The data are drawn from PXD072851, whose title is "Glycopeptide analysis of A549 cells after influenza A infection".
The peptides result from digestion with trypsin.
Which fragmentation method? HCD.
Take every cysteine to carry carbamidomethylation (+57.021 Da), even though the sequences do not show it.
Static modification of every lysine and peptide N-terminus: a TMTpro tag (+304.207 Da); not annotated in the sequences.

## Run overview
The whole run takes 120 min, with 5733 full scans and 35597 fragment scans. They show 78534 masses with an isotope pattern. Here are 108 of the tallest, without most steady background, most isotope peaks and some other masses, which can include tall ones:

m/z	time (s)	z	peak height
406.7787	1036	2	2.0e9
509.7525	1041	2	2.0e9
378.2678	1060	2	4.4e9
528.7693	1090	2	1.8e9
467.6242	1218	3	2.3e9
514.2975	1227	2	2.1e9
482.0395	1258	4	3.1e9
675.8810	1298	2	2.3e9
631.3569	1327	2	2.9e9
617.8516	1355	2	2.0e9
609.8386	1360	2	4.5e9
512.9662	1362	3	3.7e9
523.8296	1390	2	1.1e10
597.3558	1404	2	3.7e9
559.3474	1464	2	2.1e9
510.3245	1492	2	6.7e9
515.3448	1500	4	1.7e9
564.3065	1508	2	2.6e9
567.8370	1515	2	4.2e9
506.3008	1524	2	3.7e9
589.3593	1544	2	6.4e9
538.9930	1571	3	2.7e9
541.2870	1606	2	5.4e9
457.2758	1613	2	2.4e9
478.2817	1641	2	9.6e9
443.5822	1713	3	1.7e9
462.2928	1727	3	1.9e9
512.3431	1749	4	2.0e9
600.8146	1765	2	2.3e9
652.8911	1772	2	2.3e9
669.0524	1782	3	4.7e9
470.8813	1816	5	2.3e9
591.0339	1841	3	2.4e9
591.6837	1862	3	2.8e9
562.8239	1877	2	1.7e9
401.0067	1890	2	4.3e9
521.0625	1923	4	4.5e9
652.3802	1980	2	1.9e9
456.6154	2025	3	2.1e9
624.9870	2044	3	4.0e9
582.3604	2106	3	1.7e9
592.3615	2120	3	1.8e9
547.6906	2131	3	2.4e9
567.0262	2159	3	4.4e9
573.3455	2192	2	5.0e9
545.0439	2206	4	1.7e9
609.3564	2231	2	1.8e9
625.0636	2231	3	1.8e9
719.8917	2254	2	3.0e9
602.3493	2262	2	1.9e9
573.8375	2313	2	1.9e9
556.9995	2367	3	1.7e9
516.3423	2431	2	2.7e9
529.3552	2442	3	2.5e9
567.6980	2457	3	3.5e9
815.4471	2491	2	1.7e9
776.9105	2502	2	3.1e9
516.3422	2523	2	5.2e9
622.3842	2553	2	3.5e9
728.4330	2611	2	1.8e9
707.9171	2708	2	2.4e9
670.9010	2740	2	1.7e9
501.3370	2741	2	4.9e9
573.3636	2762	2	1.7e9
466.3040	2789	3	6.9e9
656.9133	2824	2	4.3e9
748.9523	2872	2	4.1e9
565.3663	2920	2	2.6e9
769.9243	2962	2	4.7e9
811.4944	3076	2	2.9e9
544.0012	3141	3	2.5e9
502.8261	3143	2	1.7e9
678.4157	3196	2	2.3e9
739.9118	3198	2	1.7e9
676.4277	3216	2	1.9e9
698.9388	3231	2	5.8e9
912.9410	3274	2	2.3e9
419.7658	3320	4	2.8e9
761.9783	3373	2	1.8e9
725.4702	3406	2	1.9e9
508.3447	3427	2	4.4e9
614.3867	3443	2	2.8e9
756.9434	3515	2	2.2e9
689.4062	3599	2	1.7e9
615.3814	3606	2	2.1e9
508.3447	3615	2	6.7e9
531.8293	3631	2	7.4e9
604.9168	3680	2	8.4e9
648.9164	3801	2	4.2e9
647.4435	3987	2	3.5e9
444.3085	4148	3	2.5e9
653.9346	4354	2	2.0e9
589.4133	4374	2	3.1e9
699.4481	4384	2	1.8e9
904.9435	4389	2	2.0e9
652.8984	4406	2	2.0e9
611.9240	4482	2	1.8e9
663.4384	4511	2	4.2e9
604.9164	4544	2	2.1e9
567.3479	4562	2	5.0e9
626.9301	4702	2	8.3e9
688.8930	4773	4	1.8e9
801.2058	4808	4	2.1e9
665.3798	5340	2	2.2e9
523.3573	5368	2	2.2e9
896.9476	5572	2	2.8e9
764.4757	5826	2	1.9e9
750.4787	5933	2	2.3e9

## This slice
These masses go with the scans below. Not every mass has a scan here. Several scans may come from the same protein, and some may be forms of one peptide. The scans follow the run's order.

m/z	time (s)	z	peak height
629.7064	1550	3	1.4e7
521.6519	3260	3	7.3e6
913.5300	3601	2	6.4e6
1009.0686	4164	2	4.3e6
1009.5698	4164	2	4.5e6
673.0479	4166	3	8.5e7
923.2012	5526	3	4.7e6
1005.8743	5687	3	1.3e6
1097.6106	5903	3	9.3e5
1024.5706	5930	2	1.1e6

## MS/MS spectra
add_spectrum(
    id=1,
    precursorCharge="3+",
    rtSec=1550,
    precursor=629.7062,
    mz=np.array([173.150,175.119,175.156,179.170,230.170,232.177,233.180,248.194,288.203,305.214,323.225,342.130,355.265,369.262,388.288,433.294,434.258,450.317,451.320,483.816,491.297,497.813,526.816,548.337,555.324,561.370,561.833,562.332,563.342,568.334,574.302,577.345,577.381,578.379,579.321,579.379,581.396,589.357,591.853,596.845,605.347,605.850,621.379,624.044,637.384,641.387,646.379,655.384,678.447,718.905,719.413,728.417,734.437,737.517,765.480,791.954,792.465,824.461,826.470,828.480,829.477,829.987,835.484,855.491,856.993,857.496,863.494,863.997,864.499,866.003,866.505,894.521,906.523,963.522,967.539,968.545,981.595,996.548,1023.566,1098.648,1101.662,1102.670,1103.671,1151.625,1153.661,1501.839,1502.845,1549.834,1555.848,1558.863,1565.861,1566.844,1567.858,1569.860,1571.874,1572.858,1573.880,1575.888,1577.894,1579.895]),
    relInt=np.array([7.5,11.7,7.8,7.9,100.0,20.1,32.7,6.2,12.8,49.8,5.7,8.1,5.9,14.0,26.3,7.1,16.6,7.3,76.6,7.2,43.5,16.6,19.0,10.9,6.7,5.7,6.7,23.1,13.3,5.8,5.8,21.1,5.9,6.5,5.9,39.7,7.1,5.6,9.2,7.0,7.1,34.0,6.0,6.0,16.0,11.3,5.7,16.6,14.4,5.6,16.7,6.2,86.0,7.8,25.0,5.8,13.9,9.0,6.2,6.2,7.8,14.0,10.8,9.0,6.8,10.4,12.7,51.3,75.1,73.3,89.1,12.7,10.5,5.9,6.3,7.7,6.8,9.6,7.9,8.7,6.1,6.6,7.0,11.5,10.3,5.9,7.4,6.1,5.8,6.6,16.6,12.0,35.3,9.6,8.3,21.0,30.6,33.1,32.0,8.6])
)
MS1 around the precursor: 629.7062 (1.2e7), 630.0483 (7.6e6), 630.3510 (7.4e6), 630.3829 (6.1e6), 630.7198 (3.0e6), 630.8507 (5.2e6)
Peaks accounted for:
ion	m/z
y1 +K	451.320
y3 +GE	637.384
y4 +P	734.437
y5 +T	835.484
y6 +A	906.523
b1 +E	434.258
b3 +KD	981.595
b3 2+	491.297
b4 2+ +A	526.816
b5 2+ +T	577.345
b8 2+ +PGE	718.905
y2-NH3	563.342
b5-H2O 2+	568.334
whole tag	305.214
Proposed sequence: EKDATPGEK
Estimated confidence: 99%

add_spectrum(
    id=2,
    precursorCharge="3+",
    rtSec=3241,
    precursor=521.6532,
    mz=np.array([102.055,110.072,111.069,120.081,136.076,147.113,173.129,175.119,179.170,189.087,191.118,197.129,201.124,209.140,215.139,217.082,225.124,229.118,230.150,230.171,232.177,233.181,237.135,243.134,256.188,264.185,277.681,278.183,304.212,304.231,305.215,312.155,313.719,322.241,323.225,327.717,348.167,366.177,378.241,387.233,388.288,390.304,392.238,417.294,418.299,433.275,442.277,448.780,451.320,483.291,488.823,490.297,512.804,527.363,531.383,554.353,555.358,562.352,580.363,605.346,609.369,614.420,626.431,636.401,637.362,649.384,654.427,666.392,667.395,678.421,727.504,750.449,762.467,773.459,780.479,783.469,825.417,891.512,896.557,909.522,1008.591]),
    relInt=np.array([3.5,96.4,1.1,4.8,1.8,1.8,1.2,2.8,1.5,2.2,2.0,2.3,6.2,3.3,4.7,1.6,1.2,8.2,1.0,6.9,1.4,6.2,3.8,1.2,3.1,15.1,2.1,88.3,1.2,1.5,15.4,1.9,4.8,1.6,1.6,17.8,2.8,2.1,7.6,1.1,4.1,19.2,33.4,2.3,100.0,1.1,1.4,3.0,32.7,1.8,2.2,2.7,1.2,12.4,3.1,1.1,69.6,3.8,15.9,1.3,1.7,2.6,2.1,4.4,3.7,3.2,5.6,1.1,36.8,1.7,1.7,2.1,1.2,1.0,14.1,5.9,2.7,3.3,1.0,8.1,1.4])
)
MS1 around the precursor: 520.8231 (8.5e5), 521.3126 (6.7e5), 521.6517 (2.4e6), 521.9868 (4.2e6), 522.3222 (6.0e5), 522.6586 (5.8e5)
Peaks accounted for:
ion	m/z
y1 +K	451.320
y2 +E	580.363
y3 +S	667.395
y4 +L	780.479
y5 +E	909.522
y6 +V	1008.591
b1 +I	418.299
b2 +H	555.358
b2 2+	278.183
b3 +V	654.427
b3 2+	327.717
b4 +E	783.469
b4 2+	392.238
b5 +L	896.557
b5 2+	448.780
y2-H2O	562.352
y3-H2O	649.384
y4-H2O	762.467
y5-H2O	891.512
b6-H2O 2+	483.291
a1	390.304
a2	527.363
a3	626.431
LS-CO internal	173.129
SE-CO internal	189.087
LS internal	201.124
HV-CO internal	209.140
EL-CO internal	215.139
SE internal	217.082
EL-H2O internal	225.124
VE internal	229.118
HV internal	237.135
EL internal	243.134
HVE-H2O internal	348.167
HVE internal	366.177
Imm-E	102.055
Imm-H	110.072
whole tag	305.215
Proposed sequence: IHVELSEK
Estimated confidence: 99%

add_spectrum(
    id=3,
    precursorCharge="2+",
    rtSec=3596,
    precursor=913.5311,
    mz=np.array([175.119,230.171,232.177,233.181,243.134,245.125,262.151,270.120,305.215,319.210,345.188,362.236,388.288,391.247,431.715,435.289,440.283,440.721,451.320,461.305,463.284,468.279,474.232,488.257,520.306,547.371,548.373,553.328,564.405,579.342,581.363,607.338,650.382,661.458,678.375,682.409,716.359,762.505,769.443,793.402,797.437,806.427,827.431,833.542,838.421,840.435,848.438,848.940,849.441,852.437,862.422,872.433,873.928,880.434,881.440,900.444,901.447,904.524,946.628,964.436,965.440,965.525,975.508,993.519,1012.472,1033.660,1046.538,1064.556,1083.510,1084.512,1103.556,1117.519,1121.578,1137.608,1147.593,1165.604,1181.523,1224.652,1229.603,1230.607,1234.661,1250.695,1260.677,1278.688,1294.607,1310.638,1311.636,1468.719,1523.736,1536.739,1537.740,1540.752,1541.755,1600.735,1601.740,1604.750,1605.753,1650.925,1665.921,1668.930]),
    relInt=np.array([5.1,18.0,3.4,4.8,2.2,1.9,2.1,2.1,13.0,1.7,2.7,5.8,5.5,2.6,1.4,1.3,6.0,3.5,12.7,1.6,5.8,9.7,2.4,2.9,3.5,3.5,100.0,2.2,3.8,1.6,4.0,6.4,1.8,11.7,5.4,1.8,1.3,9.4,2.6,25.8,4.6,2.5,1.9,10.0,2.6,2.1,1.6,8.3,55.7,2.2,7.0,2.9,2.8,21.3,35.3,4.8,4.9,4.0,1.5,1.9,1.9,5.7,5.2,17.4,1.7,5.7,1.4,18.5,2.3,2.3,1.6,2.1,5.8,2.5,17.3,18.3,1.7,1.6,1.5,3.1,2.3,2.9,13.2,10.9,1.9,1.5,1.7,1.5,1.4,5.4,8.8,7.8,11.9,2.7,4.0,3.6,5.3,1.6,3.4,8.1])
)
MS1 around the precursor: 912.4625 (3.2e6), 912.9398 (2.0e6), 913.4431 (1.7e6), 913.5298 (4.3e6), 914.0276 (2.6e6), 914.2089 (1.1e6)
Peaks accounted for:
ion	m/z
y1 +K	451.320
y2 +P	548.373
y3 +L	661.458
y4 +T	762.505
y5 +A	833.542
y6 +I	946.628
y7 +S	1033.660
b1 +G	362.236
b2 +T	463.284
b3 +G	520.306
b4 +S	607.338
b5 +A	678.375
b6 +D	793.402
b7 +S	880.434
b8 +I	993.519
b9 +A	1064.556
b10 +T	1165.604
b11 +L	1278.688
b7-H2O	862.422
b8-H2O	975.508
b9-H2O	1046.538
b10-H2O	1147.593
b11-H2O	1260.677
a2	435.289
a4	579.342
a5	650.382
a7	852.437
a8	965.525
a10	1137.608
a11	1250.695
precursor-H2O 2+	904.524
whole tag	305.215
Proposed sequence: GTGSADSIATLPK
Estimated confidence: 99%

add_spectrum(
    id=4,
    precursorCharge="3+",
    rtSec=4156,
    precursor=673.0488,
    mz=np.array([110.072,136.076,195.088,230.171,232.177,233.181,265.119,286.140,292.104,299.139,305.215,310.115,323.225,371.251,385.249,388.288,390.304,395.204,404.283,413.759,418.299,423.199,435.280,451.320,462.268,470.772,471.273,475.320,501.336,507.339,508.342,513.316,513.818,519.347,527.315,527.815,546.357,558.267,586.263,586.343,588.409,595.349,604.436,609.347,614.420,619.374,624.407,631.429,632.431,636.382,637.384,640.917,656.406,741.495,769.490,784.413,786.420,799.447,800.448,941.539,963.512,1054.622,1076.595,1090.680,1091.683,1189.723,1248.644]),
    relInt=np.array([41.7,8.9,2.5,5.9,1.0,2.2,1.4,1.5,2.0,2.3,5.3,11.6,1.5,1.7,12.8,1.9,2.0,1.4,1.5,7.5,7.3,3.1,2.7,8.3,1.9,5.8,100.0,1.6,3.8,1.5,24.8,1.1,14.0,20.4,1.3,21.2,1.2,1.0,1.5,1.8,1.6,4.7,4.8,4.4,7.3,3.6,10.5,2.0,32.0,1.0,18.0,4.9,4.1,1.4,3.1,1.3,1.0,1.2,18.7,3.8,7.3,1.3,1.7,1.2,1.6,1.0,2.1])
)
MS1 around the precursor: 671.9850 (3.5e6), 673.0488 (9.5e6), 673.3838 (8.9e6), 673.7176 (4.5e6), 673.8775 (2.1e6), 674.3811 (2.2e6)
Peaks accounted for:
ion	m/z
y1 +K	451.320
y2 +G	508.342
y3 +E	637.384
y4 +Y	800.448
y5 +Y	963.512
y6 +L	1076.595
y8 +GD	1248.644
b1 +L	418.299
b2 +T	519.347
b3 +I	632.431
b4 +H	769.490
b4 2+	385.249
b5 2+ +G	413.759
b6 +D	941.539
b6 2+	471.273
b7 +L	1054.622
b7 2+	527.815
b8 2+ +Y	609.347
y3-H2O	619.374
b2-H2O	501.336
b3-H2O	614.420
b6-H2O 2+	462.268
a1	390.304
a3	604.436
a4	741.495
HG internal	195.088
GDL internal	286.140
HGD internal	310.115
IHGD internal	423.199
Imm-H	110.072
Imm-Y	136.076
whole tag	305.215
Proposed sequence: LTIHGDLYYEGK
Estimated confidence: 99%

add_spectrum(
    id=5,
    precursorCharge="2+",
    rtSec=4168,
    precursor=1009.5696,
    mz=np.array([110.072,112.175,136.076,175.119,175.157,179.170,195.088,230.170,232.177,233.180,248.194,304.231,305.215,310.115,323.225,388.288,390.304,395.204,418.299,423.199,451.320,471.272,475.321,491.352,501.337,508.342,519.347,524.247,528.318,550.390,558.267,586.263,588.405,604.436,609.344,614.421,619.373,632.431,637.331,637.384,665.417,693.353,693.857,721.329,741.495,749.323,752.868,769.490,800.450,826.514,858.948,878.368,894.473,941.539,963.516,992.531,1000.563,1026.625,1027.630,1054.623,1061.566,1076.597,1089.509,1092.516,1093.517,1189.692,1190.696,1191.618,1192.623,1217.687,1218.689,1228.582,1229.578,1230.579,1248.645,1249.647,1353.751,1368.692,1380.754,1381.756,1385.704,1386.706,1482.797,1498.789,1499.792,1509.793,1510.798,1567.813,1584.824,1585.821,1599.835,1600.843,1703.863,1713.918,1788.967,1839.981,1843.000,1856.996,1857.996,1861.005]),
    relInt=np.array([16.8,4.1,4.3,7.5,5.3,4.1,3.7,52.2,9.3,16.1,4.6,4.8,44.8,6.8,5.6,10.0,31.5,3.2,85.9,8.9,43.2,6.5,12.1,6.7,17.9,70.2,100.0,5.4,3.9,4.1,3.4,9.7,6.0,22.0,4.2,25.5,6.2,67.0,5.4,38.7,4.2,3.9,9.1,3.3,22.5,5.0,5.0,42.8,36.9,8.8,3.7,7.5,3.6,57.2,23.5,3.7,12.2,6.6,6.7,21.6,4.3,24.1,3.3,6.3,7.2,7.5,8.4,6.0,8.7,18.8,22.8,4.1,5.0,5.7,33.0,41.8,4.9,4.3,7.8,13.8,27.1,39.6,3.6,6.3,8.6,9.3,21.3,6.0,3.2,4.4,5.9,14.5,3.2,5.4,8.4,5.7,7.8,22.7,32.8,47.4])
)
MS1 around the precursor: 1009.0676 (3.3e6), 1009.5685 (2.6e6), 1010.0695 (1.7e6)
Peaks accounted for:
ion	m/z
y1 +K	451.320
y2 +G	508.342
y3 +E	637.384
y4 +Y	800.450
y5 +Y	963.516
y6 +L	1076.597
y7 +D	1191.618
y8 +G	1248.645
y9 +H	1385.704
y9 2+	693.353
y10 +I	1498.789
y11 +T	1599.835
b1 +L	418.299
b2 +T	519.347
b3 +I	632.431
b4 +H	769.490
b5 +G	826.514
b6 +D	941.539
b6 2+	471.272
b7 +L	1054.623
b8 +Y	1217.687
b8 2+	609.344
b9 +Y	1380.754
b10 +E	1509.793
y3-H2O	619.373
b2-H2O	501.337
b3-H2O	614.421
a1	390.304
a2	491.352
a3	604.436
a4	741.495
a7	1026.625
a8	1189.692
precursor-NH3 2+	1000.563
HG internal	195.088
HGD internal	310.115
IHGD internal	423.199
Imm-H	110.072
Imm-Y	136.076
whole tag	305.215
y9 2+ isotope	693.857
a7 isotope	1027.630
a8 isotope	1190.696
y7 isotope	1192.623
b8 isotope	1218.689
y8 isotope	1249.647
b9 isotope	1381.756
y9 isotope	1386.706
y10 isotope	1499.792
b10 isotope	1510.798
y11 isotope	1600.843
Proposed sequence: LTIHGDLYYEGK picked at isotope +1
Estimated confidence: 99%

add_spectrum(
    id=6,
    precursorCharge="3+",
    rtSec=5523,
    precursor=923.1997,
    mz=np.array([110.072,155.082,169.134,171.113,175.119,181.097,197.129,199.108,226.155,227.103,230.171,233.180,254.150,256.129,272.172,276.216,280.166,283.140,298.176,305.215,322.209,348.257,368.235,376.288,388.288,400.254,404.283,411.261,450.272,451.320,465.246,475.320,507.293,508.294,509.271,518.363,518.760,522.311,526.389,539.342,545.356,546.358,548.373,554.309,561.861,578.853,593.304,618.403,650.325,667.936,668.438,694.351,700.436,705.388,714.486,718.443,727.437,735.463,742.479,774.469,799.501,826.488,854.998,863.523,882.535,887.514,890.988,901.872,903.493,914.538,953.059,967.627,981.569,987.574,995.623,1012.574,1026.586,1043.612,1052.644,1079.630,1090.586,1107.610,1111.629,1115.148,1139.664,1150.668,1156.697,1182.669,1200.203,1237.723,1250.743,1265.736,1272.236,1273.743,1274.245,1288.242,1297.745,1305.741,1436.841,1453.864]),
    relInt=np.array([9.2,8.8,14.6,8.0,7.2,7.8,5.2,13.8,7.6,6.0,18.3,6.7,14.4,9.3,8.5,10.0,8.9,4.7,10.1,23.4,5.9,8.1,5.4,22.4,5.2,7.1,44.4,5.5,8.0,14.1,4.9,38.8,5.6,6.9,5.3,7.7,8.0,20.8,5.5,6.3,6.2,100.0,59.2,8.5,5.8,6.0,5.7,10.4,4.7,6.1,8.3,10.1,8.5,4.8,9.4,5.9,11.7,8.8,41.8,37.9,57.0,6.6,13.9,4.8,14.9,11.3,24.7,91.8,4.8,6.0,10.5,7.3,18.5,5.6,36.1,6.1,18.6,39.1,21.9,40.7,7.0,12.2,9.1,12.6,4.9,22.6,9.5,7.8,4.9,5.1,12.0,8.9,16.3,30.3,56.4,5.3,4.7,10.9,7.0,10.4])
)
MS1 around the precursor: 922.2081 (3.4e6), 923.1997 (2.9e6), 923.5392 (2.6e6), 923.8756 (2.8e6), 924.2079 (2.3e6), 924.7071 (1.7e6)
Peaks accounted for:
ion	m/z
y1 +R	175.119
y2 +P	272.172
y4 +PR[Methyl]	539.342
y6 +PV	735.463
y6 2+	368.235
y8 +GA	863.523
y10 +PM[Oxidation]	1107.610
y10 2+	554.309
y22 2+	1111.629
y24 2+ +AA	1182.669
b1 +V	404.283
b2 +A	475.320
b3 +A	546.358
b5 +PV	742.479
b6 +G	799.501
b8 +PV	995.623
b9 +G	1052.644
b11 +PT	1250.743
y4-NH3	522.311
y6-NH3	718.443
y10-CH4SO	1043.612
y10-NH3	1090.586
y11-CH4SO	1156.697
y14-CH4SO	1453.864
y22-CH4SO 2+	1079.630
y24-CH4SO 2+	1150.668
b24-H2O 2+	1288.242
a1	376.288
a3	518.363
a5	714.486
a8	967.627
precursor-CH4SO 3+	901.872
PVG internal	254.150
GPT internal	256.129
PTV-H2O internal	280.166
PTV internal	298.176
PTVL internal	411.261
PVGPV internal	450.272
PVGPVG internal	507.293
whole tag	305.215
Proposed sequence: VAAPVGPVGPTPTVLPM[Oxidation]GAPVPR[Methyl]PR
Estimated confidence: 85%
Also possible: other, probability 15%

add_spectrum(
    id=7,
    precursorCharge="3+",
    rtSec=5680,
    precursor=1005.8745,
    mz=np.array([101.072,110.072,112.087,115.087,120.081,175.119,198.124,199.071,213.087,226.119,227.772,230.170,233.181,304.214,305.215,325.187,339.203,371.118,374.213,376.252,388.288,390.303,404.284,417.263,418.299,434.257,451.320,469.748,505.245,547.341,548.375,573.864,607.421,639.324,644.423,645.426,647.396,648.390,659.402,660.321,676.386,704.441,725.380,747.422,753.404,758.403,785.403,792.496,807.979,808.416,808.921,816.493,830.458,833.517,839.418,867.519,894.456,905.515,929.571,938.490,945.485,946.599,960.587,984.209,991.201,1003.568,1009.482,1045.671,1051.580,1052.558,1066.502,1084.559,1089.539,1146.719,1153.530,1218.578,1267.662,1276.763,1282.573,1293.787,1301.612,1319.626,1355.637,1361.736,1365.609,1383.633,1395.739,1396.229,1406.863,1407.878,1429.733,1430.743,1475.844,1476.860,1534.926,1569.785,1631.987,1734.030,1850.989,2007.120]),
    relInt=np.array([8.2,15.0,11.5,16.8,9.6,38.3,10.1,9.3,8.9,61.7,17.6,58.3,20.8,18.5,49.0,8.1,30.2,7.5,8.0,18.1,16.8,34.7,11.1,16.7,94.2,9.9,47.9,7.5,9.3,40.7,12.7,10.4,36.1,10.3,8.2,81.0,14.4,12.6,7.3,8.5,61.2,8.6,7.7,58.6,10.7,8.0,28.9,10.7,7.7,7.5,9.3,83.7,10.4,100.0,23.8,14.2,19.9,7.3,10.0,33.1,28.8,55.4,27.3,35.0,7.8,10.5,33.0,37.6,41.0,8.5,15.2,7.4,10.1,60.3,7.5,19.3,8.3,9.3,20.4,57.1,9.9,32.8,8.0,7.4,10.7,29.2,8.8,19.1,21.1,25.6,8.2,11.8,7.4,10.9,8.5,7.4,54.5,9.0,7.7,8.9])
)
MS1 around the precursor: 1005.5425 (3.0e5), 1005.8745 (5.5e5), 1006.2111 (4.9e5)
Peaks accounted for:
ion	m/z
y1 +R	175.119
y2 +K	607.421
y2 2+	304.214
y4 +PE	833.517
y4 2+	417.263
y5 +L	946.599
y6 +V	1045.671
y7 +T	1146.719
y7 2+	573.864
y8 +F	1293.787
y8 2+	647.396
y9 +L	1406.863
y10 +Q	1534.926
y11 +P	1631.987
y11 2+	816.493
y15 2+	1003.568
b1 +I	418.299
b2 +E	547.341
b3 +E	676.386
b4 +A	747.422
b5 +M[Oxidation]	894.456
b6 +D	1009.482
b7 +G	1066.502
b8 +S	1153.530
b9 +E	1282.573
b10 +T	1383.633
y5-NH3	929.571
y8-NH3	1276.763
y11-NH3 2+	807.979
y16-NH3 2+	1052.558
b5-CH4SO	830.458
b6-CH4SO	945.485
b8-CH4SO	1089.539
b9-CH4SO	1218.578
b10-CH4SO	1319.626
b10-H2O	1365.609
a1	390.303
a3	648.390
a10	1355.637
precursor-CH4SO 3+	984.209
PQ-CO internal	198.124
PQ internal	226.119
PQL internal	339.203
PEK internal	659.402
Imm-Q	101.072
Imm-R-NH3	112.087
Imm-F	120.081
whole tag	305.215
y9 isotope	1407.878
Proposed sequence: IEEAM[Oxidation]DGSETPQLFTVLPEKR picked at isotope +1
Estimated confidence: 99%

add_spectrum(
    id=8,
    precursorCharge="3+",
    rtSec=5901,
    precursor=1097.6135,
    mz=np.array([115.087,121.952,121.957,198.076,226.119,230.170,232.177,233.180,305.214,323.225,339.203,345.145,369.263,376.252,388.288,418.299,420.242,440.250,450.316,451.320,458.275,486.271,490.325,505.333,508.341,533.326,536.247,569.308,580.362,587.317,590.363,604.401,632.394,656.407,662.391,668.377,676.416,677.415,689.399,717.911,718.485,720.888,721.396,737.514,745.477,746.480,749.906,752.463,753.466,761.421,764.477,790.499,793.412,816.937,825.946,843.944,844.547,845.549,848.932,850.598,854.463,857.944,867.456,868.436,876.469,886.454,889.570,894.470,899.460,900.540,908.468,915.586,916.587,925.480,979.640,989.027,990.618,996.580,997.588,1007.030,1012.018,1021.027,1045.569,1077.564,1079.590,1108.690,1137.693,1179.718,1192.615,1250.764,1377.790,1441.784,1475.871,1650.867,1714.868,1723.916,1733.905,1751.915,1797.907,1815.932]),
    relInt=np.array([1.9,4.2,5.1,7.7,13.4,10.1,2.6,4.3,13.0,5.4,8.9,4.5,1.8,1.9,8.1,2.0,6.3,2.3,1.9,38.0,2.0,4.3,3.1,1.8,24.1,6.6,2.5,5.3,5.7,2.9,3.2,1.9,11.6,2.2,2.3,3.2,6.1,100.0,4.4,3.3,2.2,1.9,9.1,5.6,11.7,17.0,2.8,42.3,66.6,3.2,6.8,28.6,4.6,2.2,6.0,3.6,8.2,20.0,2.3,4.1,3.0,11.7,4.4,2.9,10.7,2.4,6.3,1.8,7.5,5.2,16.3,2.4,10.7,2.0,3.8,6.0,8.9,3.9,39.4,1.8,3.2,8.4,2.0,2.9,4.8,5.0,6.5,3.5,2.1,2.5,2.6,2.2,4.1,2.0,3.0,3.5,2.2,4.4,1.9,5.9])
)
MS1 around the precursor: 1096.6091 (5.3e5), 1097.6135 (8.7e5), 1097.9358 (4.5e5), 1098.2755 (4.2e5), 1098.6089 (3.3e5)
Peaks accounted for:
ion	m/z
y1 +K	451.320
y2 +E	580.362
y3 +P	677.415
y4 +L	790.499
y5 +V	889.570
y6 +T	990.618
y7 +F	1137.693
y8 +L	1250.764
y10 +PQ	1475.871
b1 +K	737.514
b1 2+	369.263
b2 +I	850.598
b3 +E	979.640
b3 2+	490.325
b4 +E	1108.690
b5 +A	1179.718
b5 2+	590.363
b7 +M[Oxidation]D	1441.784
b7 2+	721.396
b8 2+ +G	749.906
b9 2+ +S	793.412
b10 +E	1714.868
b10 2+	857.944
b11 +T	1815.932
b11 2+	908.468
b13 2+ +PQ	1021.027
b14 2+ +L	1077.564
b7-CH4SO	1377.790
b10-H2O 2+	848.932
b11-H2O	1797.907
b11-H2O 2+	899.460
b13-H2O 2+	1012.018
b16-H2O 2+	1192.615
PQL internal	339.203
TPQL internal	440.250
PQLF internal	486.271
PQLFT internal	587.317
whole tag	305.214
Proposed sequence: KIEEAM[Oxidation]DGSETPQLFTVLPEK
Estimated confidence: 90%

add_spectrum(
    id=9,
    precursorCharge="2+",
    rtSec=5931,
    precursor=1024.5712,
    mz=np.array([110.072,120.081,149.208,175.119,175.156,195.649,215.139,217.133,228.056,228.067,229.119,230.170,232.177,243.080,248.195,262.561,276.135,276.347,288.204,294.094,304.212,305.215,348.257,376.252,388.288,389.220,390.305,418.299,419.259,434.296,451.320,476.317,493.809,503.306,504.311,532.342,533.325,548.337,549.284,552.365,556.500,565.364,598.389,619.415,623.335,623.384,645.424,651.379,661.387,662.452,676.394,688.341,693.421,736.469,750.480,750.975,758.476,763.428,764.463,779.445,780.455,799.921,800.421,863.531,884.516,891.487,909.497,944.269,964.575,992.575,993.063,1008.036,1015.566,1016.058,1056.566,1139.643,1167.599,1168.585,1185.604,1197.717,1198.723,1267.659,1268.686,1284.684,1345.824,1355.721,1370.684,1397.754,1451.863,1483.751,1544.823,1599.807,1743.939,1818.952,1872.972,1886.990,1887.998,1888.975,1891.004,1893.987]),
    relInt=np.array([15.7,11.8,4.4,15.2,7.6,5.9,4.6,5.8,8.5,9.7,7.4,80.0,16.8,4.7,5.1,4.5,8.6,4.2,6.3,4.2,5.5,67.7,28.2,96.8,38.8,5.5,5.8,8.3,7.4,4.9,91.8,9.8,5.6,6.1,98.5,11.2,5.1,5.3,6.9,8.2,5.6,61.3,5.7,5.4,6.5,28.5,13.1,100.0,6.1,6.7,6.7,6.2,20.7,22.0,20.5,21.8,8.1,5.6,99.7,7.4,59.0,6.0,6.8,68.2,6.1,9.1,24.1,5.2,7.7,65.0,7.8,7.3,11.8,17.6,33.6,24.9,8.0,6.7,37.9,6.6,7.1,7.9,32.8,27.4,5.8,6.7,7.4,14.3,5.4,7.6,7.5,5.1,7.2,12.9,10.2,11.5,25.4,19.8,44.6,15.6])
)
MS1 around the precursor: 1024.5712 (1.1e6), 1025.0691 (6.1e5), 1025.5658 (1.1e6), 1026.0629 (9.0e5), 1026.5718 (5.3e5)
Peaks accounted for:
ion	m/z
y1 +K	451.320
y2 +N	565.364
y3 +Q	693.421
y4 +S	780.455
y5 +E	909.497
y6 +F	1056.566
y7 +E	1185.604
y8 +V	1284.684
y9 +L	1397.754
y10 +F	1544.823
b1 +A	376.252
b2 +Q	504.311
b3 +F	651.379
b4 +L	764.463
b5 +V	863.531
b6 +E	992.575
b7 +F	1139.643
b8 +E	1268.686
b9 +S	1355.721
y1-NH3	434.296
y2-NH3	548.337
y3-NH3	676.394
y4-NH3	763.428
y5-H2O	891.487
y7-H2O	1167.599
y7-NH3	1168.585
y8-NH3	1267.659
a1	348.257
a2	476.317
a3	623.384
a4	736.469
a6	964.575
precursor-H2O 2+	1015.566
precursor-NH3 2+	1016.058
VE internal	229.119
QF internal	276.135
QFL internal	389.220
Imm-F	120.081
whole tag	305.215
Proposed sequence: AQFLVEFESQNK
Estimated confidence: 99%

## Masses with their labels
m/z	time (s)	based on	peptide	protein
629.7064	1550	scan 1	EKDATPGEK	ERCC6L
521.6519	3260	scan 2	IHVELSEK	EEA1
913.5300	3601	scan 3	GTGSADSIATLPK	ERCC6L
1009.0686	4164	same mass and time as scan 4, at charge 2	LTIHGDLYYEGK	SF3B2
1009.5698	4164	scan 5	LTIHGDLYYEGK picked at isotope +1	SF3B2
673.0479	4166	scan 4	LTIHGDLYYEGK	SF3B2
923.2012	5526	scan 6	VAAPVGPVGPTPTVLPM[Oxidation]GAPVPR[Methyl]PR	SF3B2
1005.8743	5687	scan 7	IEEAM[Oxidation]DGSETPQLFTVLPEKR picked at isotope +1	SF3B2
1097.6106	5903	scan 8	KIEEAM[Oxidation]DGSETPQLFTVLPEK	SF3B2
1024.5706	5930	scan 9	AQFLVEFESQNK	ERCC6L

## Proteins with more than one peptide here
- Scans 1, 3 and 9: 3 peptides of DNA excision repair protein ERCC-6-like (ERCC6L, Q2NKX8). These scans cover residues 299-307, 704-715 and 804-816 of its 1250 residues.
- Scans 4, 5, 6, 7 and 8: 4 peptides of Splicing factor 3B subunit 2 (SF3B2, Q13435). These scans cover residues 223-247, 584-595 and 770-791 of its 895 residues.